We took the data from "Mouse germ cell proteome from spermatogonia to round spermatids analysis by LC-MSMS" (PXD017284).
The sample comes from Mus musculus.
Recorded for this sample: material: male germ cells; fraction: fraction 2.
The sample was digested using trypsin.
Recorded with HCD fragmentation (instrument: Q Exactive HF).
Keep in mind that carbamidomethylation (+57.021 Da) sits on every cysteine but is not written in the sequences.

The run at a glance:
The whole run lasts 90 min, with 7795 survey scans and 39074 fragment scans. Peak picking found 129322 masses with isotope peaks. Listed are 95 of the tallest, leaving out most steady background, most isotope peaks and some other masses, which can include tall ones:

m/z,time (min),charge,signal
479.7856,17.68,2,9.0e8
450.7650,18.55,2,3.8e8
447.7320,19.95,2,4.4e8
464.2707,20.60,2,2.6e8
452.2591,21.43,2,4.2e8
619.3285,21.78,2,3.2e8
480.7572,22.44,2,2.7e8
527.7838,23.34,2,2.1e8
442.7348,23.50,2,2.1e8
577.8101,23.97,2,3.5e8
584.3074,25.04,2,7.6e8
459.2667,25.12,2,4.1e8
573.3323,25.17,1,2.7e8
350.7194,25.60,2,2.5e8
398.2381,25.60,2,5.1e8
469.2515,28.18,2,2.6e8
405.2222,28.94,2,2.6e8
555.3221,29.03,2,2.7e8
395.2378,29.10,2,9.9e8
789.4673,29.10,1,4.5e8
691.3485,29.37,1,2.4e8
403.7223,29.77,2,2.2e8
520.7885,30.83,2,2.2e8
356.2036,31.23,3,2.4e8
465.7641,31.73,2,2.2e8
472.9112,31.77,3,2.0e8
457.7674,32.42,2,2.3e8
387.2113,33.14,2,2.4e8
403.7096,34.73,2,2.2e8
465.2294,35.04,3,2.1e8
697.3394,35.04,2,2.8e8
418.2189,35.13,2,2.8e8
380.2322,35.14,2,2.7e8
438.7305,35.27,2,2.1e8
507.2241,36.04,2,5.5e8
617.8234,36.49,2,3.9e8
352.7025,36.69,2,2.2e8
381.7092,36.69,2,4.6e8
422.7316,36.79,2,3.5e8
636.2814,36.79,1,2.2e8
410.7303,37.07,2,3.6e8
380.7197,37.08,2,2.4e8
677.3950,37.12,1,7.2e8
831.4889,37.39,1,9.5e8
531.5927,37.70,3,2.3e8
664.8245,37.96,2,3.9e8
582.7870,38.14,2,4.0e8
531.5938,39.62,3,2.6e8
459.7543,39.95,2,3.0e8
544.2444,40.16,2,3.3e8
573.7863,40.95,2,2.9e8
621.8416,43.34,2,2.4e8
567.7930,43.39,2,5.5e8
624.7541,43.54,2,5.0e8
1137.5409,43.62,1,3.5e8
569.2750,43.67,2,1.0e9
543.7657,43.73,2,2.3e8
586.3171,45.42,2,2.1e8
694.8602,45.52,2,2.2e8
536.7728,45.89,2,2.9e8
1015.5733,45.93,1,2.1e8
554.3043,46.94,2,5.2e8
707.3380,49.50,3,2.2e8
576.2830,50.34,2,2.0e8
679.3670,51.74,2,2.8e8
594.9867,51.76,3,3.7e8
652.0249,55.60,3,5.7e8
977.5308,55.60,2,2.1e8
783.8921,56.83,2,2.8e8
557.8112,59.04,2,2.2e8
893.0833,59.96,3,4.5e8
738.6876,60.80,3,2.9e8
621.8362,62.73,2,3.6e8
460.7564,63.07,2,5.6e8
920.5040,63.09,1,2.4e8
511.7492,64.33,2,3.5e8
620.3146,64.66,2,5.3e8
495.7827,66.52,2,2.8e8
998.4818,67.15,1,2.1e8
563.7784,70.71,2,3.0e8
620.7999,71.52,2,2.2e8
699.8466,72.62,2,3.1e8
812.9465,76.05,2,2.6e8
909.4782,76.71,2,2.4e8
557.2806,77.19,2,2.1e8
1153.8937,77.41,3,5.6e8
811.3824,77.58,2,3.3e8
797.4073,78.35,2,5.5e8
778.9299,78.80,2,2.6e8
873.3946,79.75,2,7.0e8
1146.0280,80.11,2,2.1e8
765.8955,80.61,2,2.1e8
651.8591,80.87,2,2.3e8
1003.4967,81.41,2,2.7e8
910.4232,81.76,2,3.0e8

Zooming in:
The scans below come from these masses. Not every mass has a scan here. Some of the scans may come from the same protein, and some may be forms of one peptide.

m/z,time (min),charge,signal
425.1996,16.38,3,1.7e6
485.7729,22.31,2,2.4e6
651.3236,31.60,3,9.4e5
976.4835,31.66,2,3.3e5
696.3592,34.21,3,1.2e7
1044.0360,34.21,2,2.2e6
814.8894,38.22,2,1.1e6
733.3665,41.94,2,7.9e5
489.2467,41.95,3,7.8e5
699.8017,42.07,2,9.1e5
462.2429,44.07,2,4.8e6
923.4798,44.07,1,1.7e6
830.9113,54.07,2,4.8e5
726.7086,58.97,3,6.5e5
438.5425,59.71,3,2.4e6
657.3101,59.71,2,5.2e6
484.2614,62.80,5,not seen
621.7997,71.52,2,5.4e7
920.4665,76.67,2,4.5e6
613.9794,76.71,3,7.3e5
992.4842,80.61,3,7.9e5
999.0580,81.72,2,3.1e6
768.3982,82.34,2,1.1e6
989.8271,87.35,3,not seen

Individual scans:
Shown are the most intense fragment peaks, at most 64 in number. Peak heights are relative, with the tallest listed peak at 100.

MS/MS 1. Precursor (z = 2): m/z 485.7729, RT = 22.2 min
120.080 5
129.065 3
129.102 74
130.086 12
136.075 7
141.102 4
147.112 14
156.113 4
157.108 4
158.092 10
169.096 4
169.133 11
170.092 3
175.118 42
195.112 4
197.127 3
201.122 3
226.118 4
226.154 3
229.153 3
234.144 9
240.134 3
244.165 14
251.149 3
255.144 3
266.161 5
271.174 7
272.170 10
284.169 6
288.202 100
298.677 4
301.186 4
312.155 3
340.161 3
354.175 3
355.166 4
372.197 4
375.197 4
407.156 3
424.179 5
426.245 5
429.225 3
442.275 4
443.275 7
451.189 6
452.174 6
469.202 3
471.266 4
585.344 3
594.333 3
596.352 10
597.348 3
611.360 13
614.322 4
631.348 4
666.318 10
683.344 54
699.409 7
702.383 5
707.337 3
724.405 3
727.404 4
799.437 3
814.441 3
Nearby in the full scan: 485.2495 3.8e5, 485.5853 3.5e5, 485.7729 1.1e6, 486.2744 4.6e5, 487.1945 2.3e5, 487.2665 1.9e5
Leading candidate: RTNVPDIR (firm)
Fragment annotation:
120.080 5 unassigned
129.065 3 unassigned
129.102 74 unassigned
130.086 12 unassigned
136.075 7 unassigned
141.102 4 unassigned
147.112 14 unassigned
156.113 4 unassigned
157.108 4 y1-18
158.092 10 y1-17
169.096 4 unassigned
169.133 11 int(VP-28)
170.092 3 unassigned
175.118 42 y1
195.112 4 unassigned
197.127 3 int(VP)
201.122 3 unassigned
226.118 4 unassigned
226.154 3 unassigned
229.153 3 unassigned
234.144 9 unassigned
240.134 3 unassigned
244.165 14 unassigned
251.149 3 unassigned
255.144 3 unassigned
266.161 5 unassigned
271.174 7 y2-17
272.170 10 unassigned
284.169 6 unassigned
288.202 100 y2
298.677 4 unassigned
301.186 4 unassigned
312.155 3 int(VPD)
340.161 3 unassigned
354.175 3 unassigned
355.166 4 unassigned
372.197 4 b3
375.197 4 unassigned
407.156 3 unassigned
424.179 5 unassigned
426.245 5 unassigned
429.225 3 unassigned
442.275 4 unassigned
443.275 7 unassigned
451.189 6 unassigned
452.174 6 unassigned
469.202 3 unassigned
471.266 4 b4
585.344 3 unassigned
594.333 3 unassigned
596.352 10 unassigned
597.348 3 unassigned
611.360 13 unassigned
614.322 4 unassigned
631.348 4 unassigned
666.318 10 b6-17
683.344 54 b6
699.409 7 unassigned
702.383 5 unassigned
707.337 3 unassigned
724.405 3 unassigned
727.404 4 unassigned
799.437 3 unassigned
814.441 3 y7

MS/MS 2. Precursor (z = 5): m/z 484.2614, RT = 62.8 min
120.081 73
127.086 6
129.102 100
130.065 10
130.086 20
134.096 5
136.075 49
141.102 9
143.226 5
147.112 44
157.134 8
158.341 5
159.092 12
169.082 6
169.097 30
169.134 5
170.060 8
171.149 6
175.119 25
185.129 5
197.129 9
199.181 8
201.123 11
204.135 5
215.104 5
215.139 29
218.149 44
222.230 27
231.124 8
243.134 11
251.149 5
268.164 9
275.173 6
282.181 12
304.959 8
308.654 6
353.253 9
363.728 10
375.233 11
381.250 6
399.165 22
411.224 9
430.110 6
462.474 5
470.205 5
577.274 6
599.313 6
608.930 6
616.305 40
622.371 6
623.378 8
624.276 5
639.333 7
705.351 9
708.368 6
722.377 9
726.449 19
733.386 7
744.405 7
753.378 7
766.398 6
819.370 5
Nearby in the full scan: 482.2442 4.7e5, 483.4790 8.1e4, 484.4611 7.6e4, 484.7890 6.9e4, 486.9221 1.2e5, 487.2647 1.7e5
Leading candidate: VPAIEENVVDDKHLLKPWDAK selected as M+1 (firm)
Fragment annotation:
120.081 73 unassigned
127.086 6 unassigned
129.102 100 y1-18
130.065 10 unassigned
130.086 20 y1-17
134.096 5 unassigned
136.075 49 unassigned
141.102 9 unassigned
143.226 5 unassigned
147.112 44 y1
157.134 8 unassigned
158.341 5 unassigned
159.092 12 imm. W
169.082 6 unassigned
169.097 30 unassigned
169.134 5 a2
170.060 8 unassigned
171.149 6 unassigned
175.119 25 unassigned
185.129 5 unassigned
197.129 9 b2
199.181 8 unassigned
201.123 11 y2-17
204.135 5 unassigned
215.104 5 unassigned
215.139 29 unassigned
218.149 44 y2
222.230 27 unassigned
231.124 8 unassigned
243.134 11 unassigned
251.149 5 unassigned
268.164 9 b3
275.173 6 unassigned
282.181 12 int(PAI)
304.959 8 unassigned
308.654 6 y5^2+
353.253 9 a4
363.728 10 unassigned
375.233 11 unassigned
381.250 6 b4
399.165 22 int(PWD)
411.224 9 int(PAIE)
430.110 6 unassigned
462.474 5 unassigned
470.205 5 unassigned
577.274 6 unassigned
599.313 6 unassigned
608.930 6 unassigned
616.305 40 y5
622.371 6 unassigned
623.378 8 unassigned
624.276 5 unassigned
639.333 7 b6
705.351 9 unassigned
708.368 6 unassigned
722.377 9 unassigned
726.449 19 unassigned
733.386 7 y12^2+
744.405 7 y6
753.378 7 b7
766.398 6 unassigned
819.370 5 unassigned

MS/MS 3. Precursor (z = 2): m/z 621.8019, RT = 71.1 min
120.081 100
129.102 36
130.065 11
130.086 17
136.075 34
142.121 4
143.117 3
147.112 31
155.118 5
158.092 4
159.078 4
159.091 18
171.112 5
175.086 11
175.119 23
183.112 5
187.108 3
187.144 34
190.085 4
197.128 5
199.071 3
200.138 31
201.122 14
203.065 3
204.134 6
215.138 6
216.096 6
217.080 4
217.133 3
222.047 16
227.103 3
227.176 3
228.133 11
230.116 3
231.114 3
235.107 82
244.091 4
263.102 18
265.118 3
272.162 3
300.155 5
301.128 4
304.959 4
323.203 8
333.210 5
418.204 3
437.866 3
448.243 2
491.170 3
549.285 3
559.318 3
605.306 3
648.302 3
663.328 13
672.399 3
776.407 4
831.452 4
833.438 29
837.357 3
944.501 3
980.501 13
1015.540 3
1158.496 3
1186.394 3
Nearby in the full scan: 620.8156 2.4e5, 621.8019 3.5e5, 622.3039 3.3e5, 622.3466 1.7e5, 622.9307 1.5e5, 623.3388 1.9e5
Leading candidate: DFFGLNTDSVK (firm)
Fragment annotation:
120.081 100 imm. F
129.102 36 y1-18
130.065 11 unassigned
130.086 17 y1-17
136.075 34 unassigned
142.121 4 unassigned
143.117 3 int(GL-28)
147.112 31 y1
155.118 5 unassigned
158.092 4 unassigned
159.078 4 unassigned
159.091 18 unassigned
171.112 5 int(GL)
175.086 11 unassigned
175.119 23 unassigned
183.112 5 unassigned
187.108 3 int(SV)
187.144 34 unassigned
190.085 4 unassigned
197.128 5 unassigned
199.071 3 int(TD-18)
200.138 31 int(LN-28)
201.122 14 unassigned
203.065 3 int(DS)
204.134 6 unassigned
215.138 6 unassigned
216.096 6 int(NT)
217.080 4 int(TD)
217.133 3 unassigned
222.047 16 unassigned
227.103 3 unassigned
227.176 3 unassigned
228.133 11 int(LN)
230.116 3 unassigned
231.114 3 unassigned
235.107 82 a2
244.091 4 unassigned
263.102 18 b2
265.118 3 unassigned
272.162 3 unassigned
300.155 5 unassigned
301.128 4 unassigned
304.959 4 unassigned
323.203 8 unassigned
333.210 5 y3
418.204 3 unassigned
437.866 3 unassigned
448.243 2 y4
491.170 3 unassigned
549.285 3 y5
559.318 3 unassigned
605.306 3 unassigned
648.302 3 unassigned
663.328 13 y6
672.399 3 unassigned
776.407 4 y7
831.452 4 unassigned
833.438 29 y8
837.357 3 unassigned
944.501 3 unassigned
980.501 13 y9
1015.540 3 unassigned
1158.496 3 unassigned
1186.394 3 unassigned

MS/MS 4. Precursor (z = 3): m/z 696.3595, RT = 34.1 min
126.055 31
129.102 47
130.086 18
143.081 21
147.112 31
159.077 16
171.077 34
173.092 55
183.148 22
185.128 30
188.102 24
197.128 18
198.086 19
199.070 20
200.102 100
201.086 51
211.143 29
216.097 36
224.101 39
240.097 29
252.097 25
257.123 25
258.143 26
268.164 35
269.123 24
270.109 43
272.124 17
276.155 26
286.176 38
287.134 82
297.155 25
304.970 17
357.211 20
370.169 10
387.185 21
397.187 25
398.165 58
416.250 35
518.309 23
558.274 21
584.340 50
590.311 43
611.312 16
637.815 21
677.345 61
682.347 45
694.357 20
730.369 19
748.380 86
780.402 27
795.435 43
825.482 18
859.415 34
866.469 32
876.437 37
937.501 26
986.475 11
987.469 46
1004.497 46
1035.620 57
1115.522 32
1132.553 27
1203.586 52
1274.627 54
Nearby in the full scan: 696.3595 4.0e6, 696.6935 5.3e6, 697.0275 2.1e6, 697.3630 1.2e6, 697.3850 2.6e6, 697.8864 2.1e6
Leading candidate: QSAQLTALAAQQQASGKEEK (firm)
Fragment annotation:
126.055 31 unassigned
129.102 47 y1-18
130.086 18 y1-17
143.081 21 int(AA)
147.112 31 y1
159.077 16 int(SA)
171.077 34 unassigned
173.092 55 int(TA)
183.148 22 unassigned
185.128 30 int(AL)
188.102 24 a2
197.128 18 unassigned
198.086 19 b2-18
199.070 20 b2-17
200.102 100 int(AQ)
201.086 51 unassigned
211.143 29 unassigned
216.097 36 b2
224.101 39 unassigned
240.097 29 unassigned
252.097 25 unassigned
257.123 25 int(QQ)
258.143 26 y2-18
268.164 35 int(LTA-18)
269.123 24 b3-18
270.109 43 b3-17
272.124 17 unassigned
276.155 26 y2
286.176 38 int(LTA)
287.134 82 b3
297.155 25 unassigned
304.970 17 unassigned
357.211 20 int(TALA)
370.169 10 unassigned
387.185 21 y3-18
397.187 25 unassigned
398.165 58 b4-17
416.250 35 unassigned
518.309 23 unassigned
558.274 21 unassigned
584.340 50 unassigned
590.311 43 y5
611.312 16 b6-18
637.815 21 y12^2+
677.345 61 y6
682.347 45 b7-18
694.357 20 y13^2+
730.369 19 y7-18
748.380 86 y7
780.402 27 y15^2+
795.435 43 b8-18
825.482 18 unassigned
859.415 34 y8-17
866.469 32 b9-18
876.437 37 y8
937.501 26 b10-18
986.475 11 unassigned
987.469 46 y9-17
1004.497 46 y9
1035.620 57 unassigned
1115.522 32 y10-17
1132.553 27 y10
1203.586 52 y11
1274.627 54 y12

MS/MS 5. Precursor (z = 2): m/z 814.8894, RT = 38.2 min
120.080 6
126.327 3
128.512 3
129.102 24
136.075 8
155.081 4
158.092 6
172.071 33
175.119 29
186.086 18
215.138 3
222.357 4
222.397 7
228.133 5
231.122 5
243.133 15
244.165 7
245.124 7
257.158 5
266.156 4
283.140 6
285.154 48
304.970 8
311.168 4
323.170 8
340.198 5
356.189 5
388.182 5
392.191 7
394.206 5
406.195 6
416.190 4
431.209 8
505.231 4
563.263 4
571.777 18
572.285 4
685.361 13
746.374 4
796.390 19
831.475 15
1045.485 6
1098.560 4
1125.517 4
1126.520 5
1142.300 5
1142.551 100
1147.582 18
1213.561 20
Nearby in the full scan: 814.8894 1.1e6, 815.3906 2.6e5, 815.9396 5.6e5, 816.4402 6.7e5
Leading candidate: GNLMAPGQNLQNSER (firm)
Fragment annotation:
120.080 6 unassigned
126.327 3 unassigned
128.512 3 unassigned
129.102 24 unassigned
136.075 8 unassigned
155.081 4 int(PG)
158.092 6 y1-17
172.071 33 b2
175.119 29 y1
186.086 18 int(GQ)
215.138 3 unassigned
222.357 4 unassigned
222.397 7 unassigned
228.133 5 int(NL)
231.122 5 unassigned
243.133 15 unassigned
244.165 7 unassigned
245.124 7 unassigned
257.158 5 a3
266.156 4 unassigned
283.140 6 int(PGQ)
285.154 48 b3
304.970 8 unassigned
311.168 4 unassigned
323.170 8 unassigned
340.198 5 unassigned
356.189 5 int(QNL)
388.182 5 unassigned
392.191 7 unassigned
394.206 5 unassigned
406.195 6 unassigned
416.190 4 b4
431.209 8 unassigned
505.231 4 y4
563.263 4 y10-17^2+
571.777 18 y10^2+
572.285 4 unassigned
685.361 13 unassigned
746.374 4 y6
796.390 19 unassigned
831.475 15 unassigned
1045.485 6 y9
1098.560 4 unassigned
1125.517 4 y10-17
1126.520 5 y10-17 iso1
1142.300 5 unassigned
1142.551 100 y10
1147.582 18 unassigned
1213.561 20 y11

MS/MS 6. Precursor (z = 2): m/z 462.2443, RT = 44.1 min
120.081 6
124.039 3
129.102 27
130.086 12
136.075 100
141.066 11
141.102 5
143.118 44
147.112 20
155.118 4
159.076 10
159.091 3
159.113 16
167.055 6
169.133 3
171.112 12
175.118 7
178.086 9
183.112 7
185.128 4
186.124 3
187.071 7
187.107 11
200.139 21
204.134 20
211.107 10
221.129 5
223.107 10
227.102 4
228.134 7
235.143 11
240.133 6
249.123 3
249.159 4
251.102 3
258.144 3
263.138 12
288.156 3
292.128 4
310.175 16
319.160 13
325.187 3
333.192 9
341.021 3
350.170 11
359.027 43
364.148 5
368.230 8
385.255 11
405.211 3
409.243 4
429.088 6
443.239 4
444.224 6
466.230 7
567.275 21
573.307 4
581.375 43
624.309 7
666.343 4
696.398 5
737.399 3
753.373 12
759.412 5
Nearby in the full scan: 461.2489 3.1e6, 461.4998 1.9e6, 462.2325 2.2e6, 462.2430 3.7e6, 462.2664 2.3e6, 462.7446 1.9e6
Leading candidate: GLSVTFDGK (firm)
Fragment annotation:
120.081 6 imm. F
124.039 3 unassigned
129.102 27 y1-18
130.086 12 y1-17
136.075 100 unassigned
141.066 11 unassigned
141.102 5 unassigned
143.118 44 a2
147.112 20 y1
155.118 4 unassigned
159.076 10 unassigned
159.091 3 unassigned
159.113 16 unassigned
167.055 6 unassigned
169.133 3 unassigned
171.112 12 b2
175.118 7 unassigned
178.086 9 unassigned
183.112 7 unassigned
185.128 4 unassigned
186.124 3 y2-18
187.071 7 unassigned
187.107 11 y2-17
200.139 21 unassigned
204.134 20 y2
211.107 10 unassigned
221.129 5 unassigned
223.107 10 unassigned
227.102 4 unassigned
228.134 7 unassigned
235.143 11 unassigned
240.133 6 b3-18
249.123 3 unassigned
249.159 4 unassigned
251.102 3 unassigned
258.144 3 b3
263.138 12 unassigned
288.156 3 int(SVT)
292.128 4 unassigned
310.175 16 unassigned
319.160 13 y3
325.187 3 unassigned
333.192 9 unassigned
341.021 3 unassigned
350.170 11 unassigned
359.027 43 unassigned
364.148 5 int(TFD)
368.230 8 unassigned
385.255 11 unassigned
405.211 3 unassigned
409.243 4 unassigned
429.088 6 unassigned
443.239 4 unassigned
444.224 6 unassigned
466.230 7 y4
567.275 21 y5
573.307 4 unassigned
581.375 43 unassigned
624.309 7 unassigned
666.343 4 y6
696.398 5 unassigned
737.399 3 unassigned
753.373 12 y7
759.412 5 unassigned

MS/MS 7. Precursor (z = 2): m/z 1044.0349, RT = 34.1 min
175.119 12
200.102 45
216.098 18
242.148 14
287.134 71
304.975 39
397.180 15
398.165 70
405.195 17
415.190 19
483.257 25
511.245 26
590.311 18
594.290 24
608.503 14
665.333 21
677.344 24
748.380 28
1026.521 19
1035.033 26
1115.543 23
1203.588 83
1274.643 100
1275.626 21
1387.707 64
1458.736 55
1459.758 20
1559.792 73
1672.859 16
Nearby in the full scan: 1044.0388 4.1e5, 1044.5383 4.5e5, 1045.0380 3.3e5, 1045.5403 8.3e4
The same neutral mass as scan 4, in a different charge state and at about the same time. Shared peaks include that scan's b2, b3, y5, y6, y7, y11 and y12.
Leading candidate: QSAQLTALAAQQQASGKEEK (firm)
Fragment annotation:
175.119 12 unassigned
200.102 45 int(AQ)
216.098 18 b2
242.148 14 int(QL)
287.134 71 b3
304.975 39 unassigned
397.180 15 b4-18
398.165 70 b4-17
405.195 17 y3
415.190 19 b4
483.257 25 unassigned
511.245 26 b5-17
590.311 18 y5
594.290 24 unassigned
608.503 14 unassigned
665.333 21 unassigned
677.344 24 y6
748.380 28 y7
1026.521 19 unassigned
1035.033 26 prec-18^2+
1115.543 23 y10-17
1203.588 83 y11
1274.643 100 y12
1275.626 21 unassigned
1387.707 64 y13
1458.736 55 y14
1459.758 20 unassigned
1559.792 73 y15
1672.859 16 y16

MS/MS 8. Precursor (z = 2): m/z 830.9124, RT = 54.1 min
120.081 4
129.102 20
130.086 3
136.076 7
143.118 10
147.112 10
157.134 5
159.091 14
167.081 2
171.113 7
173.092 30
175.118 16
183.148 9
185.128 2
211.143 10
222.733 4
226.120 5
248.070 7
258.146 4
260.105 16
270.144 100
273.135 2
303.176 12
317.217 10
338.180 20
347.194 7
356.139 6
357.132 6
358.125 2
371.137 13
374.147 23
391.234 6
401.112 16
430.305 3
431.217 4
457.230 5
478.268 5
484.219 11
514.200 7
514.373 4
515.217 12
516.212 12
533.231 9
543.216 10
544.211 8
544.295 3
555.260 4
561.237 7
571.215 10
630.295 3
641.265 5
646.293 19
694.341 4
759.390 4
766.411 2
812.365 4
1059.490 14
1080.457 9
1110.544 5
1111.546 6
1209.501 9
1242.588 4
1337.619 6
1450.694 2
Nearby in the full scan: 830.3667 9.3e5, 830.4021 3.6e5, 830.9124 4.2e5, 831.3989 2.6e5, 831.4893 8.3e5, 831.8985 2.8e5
Leading candidate: LPLKESFTYEDYR (firm)
Fragment annotation:
120.081 4 imm. F
129.102 20 unassigned
130.086 3 unassigned
136.076 7 imm. Y
143.118 10 unassigned
147.112 10 unassigned
157.134 5 unassigned
159.091 14 unassigned
167.081 2 unassigned
171.113 7 unassigned
173.092 30 unassigned
175.118 16 y1
183.148 9 a2
185.128 2 unassigned
211.143 10 b2
222.733 4 unassigned
226.120 5 unassigned
248.070 7 unassigned
258.146 4 unassigned
260.105 16 unassigned
270.144 100 unassigned
273.135 2 unassigned
303.176 12 unassigned
317.217 10 unassigned
338.180 20 y2
347.194 7 unassigned
356.139 6 unassigned
357.132 6 unassigned
358.125 2 unassigned
371.137 13 unassigned
374.147 23 unassigned
391.234 6 unassigned
401.112 16 unassigned
430.305 3 unassigned
431.217 4 unassigned
457.230 5 unassigned
478.268 5 unassigned
484.219 11 unassigned
514.200 7 unassigned
514.373 4 unassigned
515.217 12 unassigned
516.212 12 unassigned
533.231 9 unassigned
543.216 10 unassigned
544.211 8 unassigned
544.295 3 unassigned
555.260 4 unassigned
561.237 7 unassigned
571.215 10 unassigned
630.295 3 unassigned
641.265 5 unassigned
646.293 19 unassigned
694.341 4 unassigned
759.390 4 unassigned
766.411 2 unassigned
812.365 4 unassigned
1059.490 14 unassigned
1080.457 9 y8
1110.544 5 unassigned
1111.546 6 unassigned
1209.501 9 y9
1242.588 4 unassigned
1337.619 6 unassigned
1450.694 2 y11

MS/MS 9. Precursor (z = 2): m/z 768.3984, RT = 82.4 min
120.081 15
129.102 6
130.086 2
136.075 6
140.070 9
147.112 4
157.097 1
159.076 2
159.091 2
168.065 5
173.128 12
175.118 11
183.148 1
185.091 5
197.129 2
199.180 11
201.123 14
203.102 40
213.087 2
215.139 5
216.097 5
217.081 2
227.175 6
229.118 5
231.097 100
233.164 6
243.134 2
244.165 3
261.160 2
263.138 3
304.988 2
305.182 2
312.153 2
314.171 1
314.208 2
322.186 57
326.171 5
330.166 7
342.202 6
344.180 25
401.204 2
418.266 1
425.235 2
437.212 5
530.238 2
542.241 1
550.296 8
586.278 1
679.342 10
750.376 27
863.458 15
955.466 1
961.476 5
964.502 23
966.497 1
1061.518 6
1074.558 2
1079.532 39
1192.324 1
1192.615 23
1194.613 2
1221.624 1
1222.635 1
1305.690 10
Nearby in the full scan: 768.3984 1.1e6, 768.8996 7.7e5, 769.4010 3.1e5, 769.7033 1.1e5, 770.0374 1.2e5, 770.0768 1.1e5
Leading candidate: TELLDTLAEIDFR (firm)
Fragment annotation:
120.081 15 imm. F
129.102 6 unassigned
130.086 2 unassigned
136.075 6 unassigned
140.070 9 unassigned
147.112 4 unassigned
157.097 1 unassigned
159.076 2 unassigned
159.091 2 unassigned
168.065 5 unassigned
173.128 12 unassigned
175.118 11 y1
183.148 1 unassigned
185.091 5 unassigned
197.129 2 int(TL-18)
199.180 11 int(LL-28)
201.123 14 int(LD-28)
203.102 40 a2
213.087 2 b2-18
215.139 5 int(TL)
216.097 5 unassigned
217.081 2 int(DT)
227.175 6 int(LL)
229.118 5 int(LD)
231.097 100 b2
233.164 6 unassigned
243.134 2 int(EL)
244.165 3 unassigned
261.160 2 unassigned
263.138 3 unassigned
304.988 2 unassigned
305.182 2 unassigned
312.153 2 int(LDT-18)
314.171 1 int(LAE)
314.208 2 unassigned
322.186 57 y2
326.171 5 b3-18
330.166 7 int(LDT)
342.202 6 int(LLD)
344.180 25 b3
401.204 2 int(DTLA)
418.266 1 unassigned
425.235 2 unassigned
437.212 5 y3
530.238 2 unassigned
542.241 1 unassigned
550.296 8 y4
586.278 1 unassigned
679.342 10 y5
750.376 27 y6
863.458 15 y7
955.466 1 unassigned
961.476 5 unassigned
964.502 23 y8
966.497 1 unassigned
1061.518 6 y9-18
1074.558 2 unassigned
1079.532 39 y9
1192.324 1 unassigned
1192.615 23 y10
1194.613 2 unassigned
1221.624 1 unassigned
1222.635 1 unassigned
1305.690 10 y11

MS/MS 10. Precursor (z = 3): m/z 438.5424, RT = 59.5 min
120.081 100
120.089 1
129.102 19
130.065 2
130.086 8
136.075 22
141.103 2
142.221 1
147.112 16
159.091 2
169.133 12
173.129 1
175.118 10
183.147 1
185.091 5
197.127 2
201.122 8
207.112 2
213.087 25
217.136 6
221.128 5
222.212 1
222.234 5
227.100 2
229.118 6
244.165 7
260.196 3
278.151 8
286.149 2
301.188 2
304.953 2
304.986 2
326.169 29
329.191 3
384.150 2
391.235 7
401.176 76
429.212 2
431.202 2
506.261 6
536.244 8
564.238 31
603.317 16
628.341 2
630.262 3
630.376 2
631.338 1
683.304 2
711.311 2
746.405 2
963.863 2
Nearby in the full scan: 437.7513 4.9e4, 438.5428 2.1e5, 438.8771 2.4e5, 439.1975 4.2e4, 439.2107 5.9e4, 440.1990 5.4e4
Leading candidate: REDYFPDLMK (firm)
Fragment annotation:
120.081 100 imm. F
120.089 1 unassigned
129.102 19 y1-18
130.065 2 unassigned
130.086 8 y1-17
136.075 22 imm. Y
141.103 2 unassigned
142.221 1 unassigned
147.112 16 y1
159.091 2 unassigned
169.133 12 unassigned
173.129 1 unassigned
175.118 10 unassigned
183.147 1 unassigned
185.091 5 int(PD-28)
197.127 2 unassigned
201.122 8 int(DL-28)
207.112 2 unassigned
213.087 25 int(PD)
217.136 6 unassigned
221.128 5 unassigned
222.212 1 unassigned
222.234 5 unassigned
227.100 2 unassigned
229.118 6 int(DL)
244.165 7 unassigned
260.196 3 unassigned
278.151 8 y2
286.149 2 b2
301.188 2 unassigned
304.953 2 unassigned
304.986 2 unassigned
326.169 29 int(PDL)
329.191 3 unassigned
384.150 2 b3-17
391.235 7 y3
401.176 76 b3
429.212 2 unassigned
431.202 2 unassigned
506.261 6 y4
536.244 8 a4
564.238 31 b4
603.317 16 y5
628.341 2 unassigned
630.262 3 unassigned
630.376 2 unassigned
631.338 1 unassigned
683.304 2 unassigned
711.311 2 b5
746.405 2 unassigned
963.863 2 unassigned

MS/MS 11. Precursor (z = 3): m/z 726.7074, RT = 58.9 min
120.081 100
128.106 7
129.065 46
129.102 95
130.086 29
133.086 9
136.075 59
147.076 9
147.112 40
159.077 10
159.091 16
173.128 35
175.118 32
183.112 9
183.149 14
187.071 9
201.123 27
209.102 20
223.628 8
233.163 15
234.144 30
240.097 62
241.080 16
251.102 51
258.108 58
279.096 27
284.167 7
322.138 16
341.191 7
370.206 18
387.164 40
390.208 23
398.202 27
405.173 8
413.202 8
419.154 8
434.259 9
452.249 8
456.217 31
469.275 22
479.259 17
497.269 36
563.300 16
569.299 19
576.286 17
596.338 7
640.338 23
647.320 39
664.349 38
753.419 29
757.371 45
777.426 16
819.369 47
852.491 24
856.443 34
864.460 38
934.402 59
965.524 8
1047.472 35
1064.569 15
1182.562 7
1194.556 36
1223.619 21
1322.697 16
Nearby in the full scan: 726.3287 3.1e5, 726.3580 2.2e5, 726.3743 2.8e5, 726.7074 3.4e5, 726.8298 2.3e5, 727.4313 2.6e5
Leading candidate: KLEEEAGVQESLSLTETVSK selected as M+1 (firm)
Fragment annotation:
120.081 100 unassigned
128.106 7 unassigned
129.065 46 unassigned
129.102 95 y1-18
130.086 29 y1-17
133.086 9 unassigned
136.075 59 unassigned
147.076 9 unassigned
147.112 40 y1
159.077 10 unassigned
159.091 16 unassigned
173.128 35 unassigned
175.118 32 unassigned
183.112 9 unassigned
183.149 14 unassigned
187.071 9 unassigned
201.123 27 unassigned
209.102 20 unassigned
223.628 8 unassigned
233.163 15 unassigned
234.144 30 y2
240.097 62 int(EAG-18)
241.080 16 unassigned
251.102 51 unassigned
258.108 58 int(EAG)
279.096 27 unassigned
284.167 7 unassigned
322.138 16 unassigned
341.191 7 unassigned
370.206 18 unassigned
387.164 40 unassigned
390.208 23 unassigned
398.202 27 unassigned
405.173 8 unassigned
413.202 8 unassigned
419.154 8 unassigned
434.259 9 y4
452.249 8 unassigned
456.217 31 unassigned
469.275 22 unassigned
479.259 17 unassigned
497.269 36 unassigned
563.300 16 y5
569.299 19 unassigned
576.286 17 unassigned
596.338 7 unassigned
640.338 23 unassigned
647.320 39 y6-17
664.349 38 y6
753.419 29 unassigned
757.371 45 b7
777.426 16 y7
819.369 47 unassigned
852.491 24 unassigned
856.443 34 b8
864.460 38 y8
934.402 59 unassigned
965.524 8 unassigned
1047.472 35 unassigned
1064.569 15 y10
1182.562 7 b11-18
1194.556 36 unassigned
1223.619 21 unassigned
1322.697 16 unassigned

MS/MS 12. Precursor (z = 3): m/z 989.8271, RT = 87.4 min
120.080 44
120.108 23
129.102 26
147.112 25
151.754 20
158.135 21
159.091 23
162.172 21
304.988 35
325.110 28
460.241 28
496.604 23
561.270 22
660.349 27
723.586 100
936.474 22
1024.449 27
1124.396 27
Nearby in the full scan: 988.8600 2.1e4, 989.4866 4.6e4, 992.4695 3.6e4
Leading candidate: none found

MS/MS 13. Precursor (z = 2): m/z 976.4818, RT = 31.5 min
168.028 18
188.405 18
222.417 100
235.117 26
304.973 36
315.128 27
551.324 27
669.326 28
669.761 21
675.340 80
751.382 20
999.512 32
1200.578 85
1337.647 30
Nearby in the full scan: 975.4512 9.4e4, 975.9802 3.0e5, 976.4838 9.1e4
Leading candidate: GEQVSLHGGSPQVPATGSSR selected as M+1 (good)
Fragment annotation:
168.028 18 unassigned
188.405 18 unassigned
222.417 100 unassigned
235.117 26 unassigned
304.973 36 unassigned
315.128 27 b3
551.324 27 unassigned
669.326 28 y14^2+
669.761 21 unassigned
675.340 80 y7
751.382 20 b7
999.512 32 y10
1200.578 85 y13
1337.647 30 y14

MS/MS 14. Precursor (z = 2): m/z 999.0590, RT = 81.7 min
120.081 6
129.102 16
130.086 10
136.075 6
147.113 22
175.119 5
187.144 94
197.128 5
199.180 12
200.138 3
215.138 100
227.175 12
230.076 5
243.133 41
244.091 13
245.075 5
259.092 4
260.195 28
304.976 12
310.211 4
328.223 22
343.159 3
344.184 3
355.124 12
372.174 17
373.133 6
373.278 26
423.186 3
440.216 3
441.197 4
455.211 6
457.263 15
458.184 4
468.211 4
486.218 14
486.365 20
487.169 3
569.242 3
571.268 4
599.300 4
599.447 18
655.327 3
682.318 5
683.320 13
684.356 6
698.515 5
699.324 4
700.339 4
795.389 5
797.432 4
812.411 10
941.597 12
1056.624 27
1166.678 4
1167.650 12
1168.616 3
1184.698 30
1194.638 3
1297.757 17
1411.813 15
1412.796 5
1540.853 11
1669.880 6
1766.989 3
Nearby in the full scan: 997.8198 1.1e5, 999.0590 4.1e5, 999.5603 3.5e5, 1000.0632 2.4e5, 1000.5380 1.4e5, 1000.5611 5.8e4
Leading candidate: TILEENIQDQDVLLLIK (firm)
Fragment annotation:
120.081 6 unassigned
129.102 16 y1-18
130.086 10 y1-17
136.075 6 unassigned
147.113 22 y1
175.119 5 unassigned
187.144 94 a2
197.128 5 b2-18
199.180 12 int(IL-28)
200.138 3 unassigned
215.138 100 b2
227.175 12 int(IL)
230.076 5 unassigned
243.133 41 int(LE)
244.091 13 int(EN)
245.075 5 unassigned
259.092 4 int(EE)
260.195 28 y2
304.976 12 unassigned
310.211 4 b3-18
328.223 22 b3
343.159 3 int(QDV)
344.184 3 unassigned
355.124 12 int(EEN-18)
372.174 17 int(LEE)
373.133 6 int(EEN)
373.278 26 y3
423.186 3 unassigned
440.216 3 unassigned
441.197 4 unassigned
455.211 6 unassigned
457.263 15 b4
458.184 4 int(DQDV)
468.211 4 unassigned
486.218 14 int(LEEN)
486.365 20 y4
487.169 3 unassigned
569.242 3 unassigned
571.268 4 unassigned
599.300 4 unassigned
599.447 18 y5
655.327 3 unassigned
682.318 5 unassigned
683.320 13 b6-17
684.356 6 unassigned
698.515 5 y6
699.324 4 unassigned
700.339 4 b6
795.389 5 unassigned
797.432 4 unassigned
812.411 10 unassigned
941.597 12 y8
1056.624 27 y9
1166.678 4 y10-18
1167.650 12 y10-17
1168.616 3 unassigned
1184.698 30 y10
1194.638 3 unassigned
1297.757 17 y11
1411.813 15 y12
1412.796 5 unassigned
1540.853 11 y13
1669.880 6 y14
1766.989 3 unassigned

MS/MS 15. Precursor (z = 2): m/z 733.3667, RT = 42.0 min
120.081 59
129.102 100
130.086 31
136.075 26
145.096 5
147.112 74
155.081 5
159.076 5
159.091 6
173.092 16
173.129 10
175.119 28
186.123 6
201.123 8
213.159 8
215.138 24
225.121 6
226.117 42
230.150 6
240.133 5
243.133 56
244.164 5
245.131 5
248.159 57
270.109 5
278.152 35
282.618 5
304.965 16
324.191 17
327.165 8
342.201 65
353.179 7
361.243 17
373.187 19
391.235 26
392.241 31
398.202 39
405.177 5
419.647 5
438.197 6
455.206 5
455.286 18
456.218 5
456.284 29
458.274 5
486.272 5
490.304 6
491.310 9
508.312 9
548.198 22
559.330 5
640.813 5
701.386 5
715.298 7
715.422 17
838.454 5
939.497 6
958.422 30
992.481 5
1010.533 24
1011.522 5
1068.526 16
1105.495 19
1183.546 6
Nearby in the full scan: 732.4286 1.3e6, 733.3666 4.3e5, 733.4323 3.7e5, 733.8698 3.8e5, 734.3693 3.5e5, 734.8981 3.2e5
Leading candidate: KGPN[Deamidated]GYDPQFITK (firm)
Fragment annotation:
120.081 59 imm. F
129.102 100 y1-18
130.086 31 y1-17
136.075 26 imm. Y
145.096 5 unassigned
147.112 74 y1
155.081 5 unassigned
159.076 5 unassigned
159.091 6 unassigned
173.092 16 unassigned
173.129 10 unassigned
175.119 28 unassigned
186.123 6 b2
201.123 8 unassigned
213.159 8 unassigned
215.138 24 unassigned
225.121 6 unassigned
226.117 42 unassigned
230.150 6 y2-18
240.133 5 unassigned
243.133 56 unassigned
244.164 5 unassigned
245.131 5 unassigned
248.159 57 y2
270.109 5 int(GPN[Deamidated])
278.152 35 unassigned
282.618 5 unassigned
304.965 16 unassigned
324.191 17 unassigned
327.165 8 unassigned
342.201 65 unassigned
353.179 7 unassigned
361.243 17 y3
373.187 19 int(PQF)
391.235 26 unassigned
392.241 31 unassigned
398.202 39 b4
405.177 5 unassigned
419.647 5 unassigned
438.197 6 b5-17
455.206 5 unassigned
455.286 18 unassigned
456.218 5 unassigned
456.284 29 unassigned
458.274 5 unassigned
486.272 5 int(PQFI)
490.304 6 y4-18
491.310 9 unassigned
508.312 9 y4
548.198 22 int(PN[Deamidated]GYD)
559.330 5 unassigned
640.813 5 y11^2+
701.386 5 unassigned
715.298 7 b7-18
715.422 17 unassigned
838.454 5 unassigned
939.497 6 unassigned
958.422 30 b9
992.481 5 unassigned
1010.533 24 unassigned
1011.522 5 y8
1068.526 16 y9
1105.495 19 b10
1183.546 6 unassigned

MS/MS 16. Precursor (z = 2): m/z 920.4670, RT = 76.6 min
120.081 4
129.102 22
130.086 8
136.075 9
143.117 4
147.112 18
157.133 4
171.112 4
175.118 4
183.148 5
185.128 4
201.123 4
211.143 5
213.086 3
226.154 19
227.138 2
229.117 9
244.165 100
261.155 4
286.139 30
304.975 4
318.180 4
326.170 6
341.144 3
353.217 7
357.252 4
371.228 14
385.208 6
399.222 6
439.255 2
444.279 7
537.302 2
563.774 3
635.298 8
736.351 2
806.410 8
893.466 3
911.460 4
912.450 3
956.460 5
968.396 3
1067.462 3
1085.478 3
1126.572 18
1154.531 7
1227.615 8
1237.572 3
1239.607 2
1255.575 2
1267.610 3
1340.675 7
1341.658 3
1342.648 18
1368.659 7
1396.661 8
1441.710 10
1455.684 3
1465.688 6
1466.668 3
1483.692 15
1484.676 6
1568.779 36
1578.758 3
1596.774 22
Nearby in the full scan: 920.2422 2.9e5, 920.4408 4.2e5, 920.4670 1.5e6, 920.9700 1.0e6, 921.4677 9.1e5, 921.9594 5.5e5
Leading candidate: LDGLVDTPTGYIESLPK and a sodium ion in place of a proton (+21.982 Da), position not fixed by the fragments (good)
Fragment annotation:
120.081 4 unassigned
129.102 22 y1-18
130.086 8 y1-17
136.075 9 imm. Y
143.117 4 int(GL-28)
147.112 18 y1
157.133 4 unassigned
171.112 4 int(GL)
175.118 4 unassigned
183.148 5 int(LP-28)
185.128 4 unassigned
201.123 4 a2
211.143 5 int(LP)
213.086 3 unassigned
226.154 19 y2-18
227.138 2 y2-17
229.117 9 b2
244.165 100 y2
261.155 4 unassigned
286.139 30 b3
304.975 4 unassigned
318.180 4 unassigned
326.170 6 unassigned
341.144 3 unassigned
353.217 7 unassigned
357.252 4 y3
371.228 14 a4
385.208 6 int(DGLV)
399.222 6 b4
439.255 2 unassigned
444.279 7 y4
537.302 2 unassigned
563.774 3 unassigned
635.298 8 b6
736.351 2 b7
806.410 8 y15^2+
893.466 3 unassigned
911.460 4 prec-18^2+
912.450 3 unassigned
956.460 5 unassigned
968.396 3 unassigned
1067.462 3 unassigned
1085.478 3 unassigned
1126.572 18 unassigned
1154.531 7 b11
1227.615 8 unassigned
1237.572 3 unassigned
1239.607 2 unassigned
1255.575 2 unassigned
1267.610 3 b12
1340.675 7 unassigned
1341.658 3 unassigned
1342.648 18 y12
1368.659 7 a13
1396.661 8 b13
1441.710 10 y13
1455.684 3 a14
1465.688 6 b14-18
1466.668 3 unassigned
1483.692 15 b14
1484.676 6 unassigned
1568.779 36 a15
1578.758 3 b15-18
1596.774 22 b15

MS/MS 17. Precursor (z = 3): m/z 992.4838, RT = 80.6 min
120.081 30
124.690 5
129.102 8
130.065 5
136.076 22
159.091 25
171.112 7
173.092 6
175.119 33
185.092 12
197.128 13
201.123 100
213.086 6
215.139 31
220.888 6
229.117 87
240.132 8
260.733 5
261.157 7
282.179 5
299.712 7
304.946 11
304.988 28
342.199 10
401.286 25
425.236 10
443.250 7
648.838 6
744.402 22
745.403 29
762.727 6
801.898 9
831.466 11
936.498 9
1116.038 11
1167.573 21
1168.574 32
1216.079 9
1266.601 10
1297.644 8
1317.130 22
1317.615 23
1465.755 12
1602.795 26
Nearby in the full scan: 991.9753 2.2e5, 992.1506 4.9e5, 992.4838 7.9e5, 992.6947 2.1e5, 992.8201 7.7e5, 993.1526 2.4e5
Leading candidate: DIITTAEDEDLGVHFEESSKLEDLLR selected as M+1 (good)
Fragment annotation:
120.081 30 imm. F
124.690 5 unassigned
129.102 8 unassigned
130.065 5 unassigned
136.076 22 unassigned
159.091 25 unassigned
171.112 7 int(LG)
173.092 6 int(TA)
175.119 33 y1
185.092 12 unassigned
197.128 13 int(IT-18)
201.123 100 a2
213.086 6 unassigned
215.139 31 int(IT)
220.888 6 unassigned
229.117 87 b2
240.132 8 unassigned
260.733 5 unassigned
261.157 7 unassigned
282.179 5 unassigned
299.712 7 unassigned
304.946 11 unassigned
304.988 28 unassigned
342.199 10 b3
401.286 25 y3
425.236 10 b4-18
443.250 7 b4
648.838 6 unassigned
744.402 22 unassigned
745.403 29 unassigned
762.727 6 unassigned
801.898 9 y13^2+
831.466 11 unassigned
936.498 9 y16^2+
1116.038 11 y19^2+
1167.573 21 unassigned
1168.574 32 unassigned
1216.079 9 y21^2+
1266.601 10 y22^2+
1297.644 8 unassigned
1317.130 22 y23^2+
1317.615 23 unassigned
1465.755 12 y12
1602.795 26 y13

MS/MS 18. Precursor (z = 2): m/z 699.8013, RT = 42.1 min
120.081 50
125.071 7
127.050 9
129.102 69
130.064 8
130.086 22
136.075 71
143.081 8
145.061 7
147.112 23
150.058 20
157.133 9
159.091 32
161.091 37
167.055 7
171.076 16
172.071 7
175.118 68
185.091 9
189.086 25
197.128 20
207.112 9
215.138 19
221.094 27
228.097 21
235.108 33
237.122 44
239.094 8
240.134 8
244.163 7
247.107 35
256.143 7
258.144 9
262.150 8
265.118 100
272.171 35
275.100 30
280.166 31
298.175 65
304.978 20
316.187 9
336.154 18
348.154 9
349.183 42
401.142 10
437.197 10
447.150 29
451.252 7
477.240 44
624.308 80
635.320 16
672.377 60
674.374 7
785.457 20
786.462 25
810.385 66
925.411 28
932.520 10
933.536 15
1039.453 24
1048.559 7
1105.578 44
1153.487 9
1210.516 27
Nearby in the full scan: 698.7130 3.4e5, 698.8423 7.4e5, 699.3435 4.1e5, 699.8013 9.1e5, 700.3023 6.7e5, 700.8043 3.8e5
Leading candidate: TSGNNDWFQSSR (firm)
Fragment annotation:
120.081 50 imm. F
125.071 7 unassigned
127.050 9 unassigned
129.102 69 unassigned
130.064 8 unassigned
130.086 22 unassigned
136.075 71 unassigned
143.081 8 unassigned
145.061 7 unassigned
147.112 23 unassigned
150.058 20 unassigned
157.133 9 unassigned
159.091 32 imm. W
161.091 37 a2
167.055 7 unassigned
171.076 16 b2-18
172.071 7 unassigned
175.118 68 y1
185.091 9 unassigned
189.086 25 b2
197.128 20 unassigned
207.112 9 unassigned
215.138 19 unassigned
221.094 27 unassigned
228.097 21 b3-18
235.108 33 unassigned
237.122 44 unassigned
239.094 8 unassigned
240.134 8 unassigned
244.163 7 unassigned
247.107 35 unassigned
256.143 7 unassigned
258.144 9 unassigned
262.150 8 y2
265.118 100 unassigned
272.171 35 unassigned
275.100 30 unassigned
280.166 31 unassigned
298.175 65 unassigned
304.978 20 unassigned
316.187 9 unassigned
336.154 18 unassigned
348.154 9 unassigned
349.183 42 y3
401.142 10 int(GNND)
437.197 10 unassigned
447.150 29 unassigned
451.252 7 unassigned
477.240 44 y4
624.308 80 y5
635.320 16 unassigned
672.377 60 unassigned
674.374 7 unassigned
785.457 20 unassigned
786.462 25 unassigned
810.385 66 y6
925.411 28 y7
932.520 10 unassigned
933.536 15 unassigned
1039.453 24 y8
1048.559 7 unassigned
1105.578 44 unassigned
1153.487 9 y9
1210.516 27 y10

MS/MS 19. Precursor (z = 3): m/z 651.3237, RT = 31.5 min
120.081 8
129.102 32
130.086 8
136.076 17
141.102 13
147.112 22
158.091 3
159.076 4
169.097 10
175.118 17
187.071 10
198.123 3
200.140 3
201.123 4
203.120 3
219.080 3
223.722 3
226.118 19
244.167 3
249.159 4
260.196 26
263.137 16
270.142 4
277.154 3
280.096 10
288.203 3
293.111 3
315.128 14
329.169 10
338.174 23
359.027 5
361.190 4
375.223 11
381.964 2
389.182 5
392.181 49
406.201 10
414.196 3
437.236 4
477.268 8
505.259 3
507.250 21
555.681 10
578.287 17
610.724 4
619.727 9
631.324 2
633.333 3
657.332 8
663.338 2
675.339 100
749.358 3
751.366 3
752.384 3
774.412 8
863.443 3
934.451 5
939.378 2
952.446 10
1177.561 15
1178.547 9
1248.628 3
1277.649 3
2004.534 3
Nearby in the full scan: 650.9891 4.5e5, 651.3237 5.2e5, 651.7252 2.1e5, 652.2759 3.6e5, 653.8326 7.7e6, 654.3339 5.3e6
Leading candidate: GEQVSLHGGSPQVPATGSSR selected as M+1 (firm)
Fragment annotation:
120.081 8 unassigned
129.102 32 unassigned
130.086 8 unassigned
136.076 17 unassigned
141.102 13 int(PA-28)
147.112 22 unassigned
158.091 3 y1-17
159.076 4 a2
169.097 10 int(PA)
175.118 17 y1
187.071 10 b2
198.123 3 int(PQ-28)
200.140 3 unassigned
201.123 4 int(SL)
203.120 3 unassigned
219.080 3 unassigned
223.722 3 unassigned
226.118 19 int(PQ)
244.167 3 unassigned
249.159 4 unassigned
260.196 26 unassigned
263.137 16 unassigned
270.142 4 int(PAT)
277.154 3 unassigned
280.096 10 unassigned
288.203 3 unassigned
293.111 3 unassigned
315.128 14 b3
329.169 10 y7-18^2+
338.174 23 y7^2+
359.027 5 unassigned
361.190 4 unassigned
375.223 11 unassigned
381.964 2 unassigned
389.182 5 unassigned
392.181 49 unassigned
406.201 10 y4
414.196 3 b4
437.236 4 unassigned
477.268 8 unassigned
505.259 3 unassigned
507.250 21 y5
555.681 10 unassigned
578.287 17 y6
610.724 4 unassigned
619.727 9 unassigned
631.324 2 unassigned
633.333 3 unassigned
657.332 8 y7-18
663.338 2 unassigned
675.339 100 y7
749.358 3 unassigned
751.366 3 b7
752.384 3 unassigned
774.412 8 y8
863.443 3 unassigned
934.451 5 unassigned
939.378 2 unassigned
952.446 10 b10
1177.561 15 b12
1178.547 9 unassigned
1248.628 3 unassigned
1277.649 3 unassigned
2004.534 3 unassigned

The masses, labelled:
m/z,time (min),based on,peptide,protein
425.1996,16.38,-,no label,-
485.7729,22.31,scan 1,RTNVPDIR,Ampd2
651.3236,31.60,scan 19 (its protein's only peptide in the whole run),GEQVSLHGGSPQVPATGSSR selected as M+1,Mlxip (rests on one peptide)
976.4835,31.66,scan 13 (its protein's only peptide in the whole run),GEQVSLHGGSPQVPATGSSR selected as M+1,Mlxip (rests on one peptide)
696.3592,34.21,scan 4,QSAQLTALAAQQQASGKEEK,Syap1
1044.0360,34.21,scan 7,QSAQLTALAAQQQASGKEEK,Syap1
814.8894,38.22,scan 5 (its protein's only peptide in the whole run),GNLMAPGQNLQNSER,Paxip1 (rests on one peptide)
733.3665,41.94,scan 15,KGPN[Deamidated]GYDPQFITK,Mov10
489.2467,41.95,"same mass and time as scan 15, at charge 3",KGPN[Deamidated]GYDPQFITK,Mov10
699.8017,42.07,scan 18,TSGNNDWFQSSR,Adad1
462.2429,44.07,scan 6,GLSVTFDGK,Setd3
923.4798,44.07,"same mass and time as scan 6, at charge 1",GLSVTFDGK,Setd3
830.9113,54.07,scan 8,LPLKESFTYEDYR,Setd3
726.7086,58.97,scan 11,KLEEEAGVQESLSLTETVSK selected as M+1,Setd3
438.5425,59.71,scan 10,REDYFPDLMK,Setd3
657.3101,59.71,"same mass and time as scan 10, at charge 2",REDYFPDLMK,Setd3
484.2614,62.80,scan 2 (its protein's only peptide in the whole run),VPAIEENVVDDKHLLKPWDAK selected as M+1,Crtc2 (rests on one peptide)
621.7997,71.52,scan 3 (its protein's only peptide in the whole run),DFFGLNTDSVK,Nufip1 (rests on one peptide)
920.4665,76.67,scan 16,LDGLVDTPTGYIESLPK with a sodium ion in place of a proton (+21.982 Da) (unlocalised),Nap1l1
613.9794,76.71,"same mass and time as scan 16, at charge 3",LDGLVDTPTGYIESLPK + a sodium ion in place of a proton (+21.982 Da) (site open),Nap1l1
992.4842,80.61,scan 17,DIITTAEDEDLGVHFEESSKLEDLLR selected as M+1,Xrcc6
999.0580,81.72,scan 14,TILEENIQDQDVLLLIK,Ubac1
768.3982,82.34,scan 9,TELLDTLAEIDFR,Htt
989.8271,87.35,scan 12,no label,-

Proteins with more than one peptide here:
- Scans 6, 8, 10 and 11: 4 peptides of Actin-histidine N-methyltransferase (Setd3, Q91WC0). These scans cover residues 66-84, 233-245 and 525-544 of its 594 residues.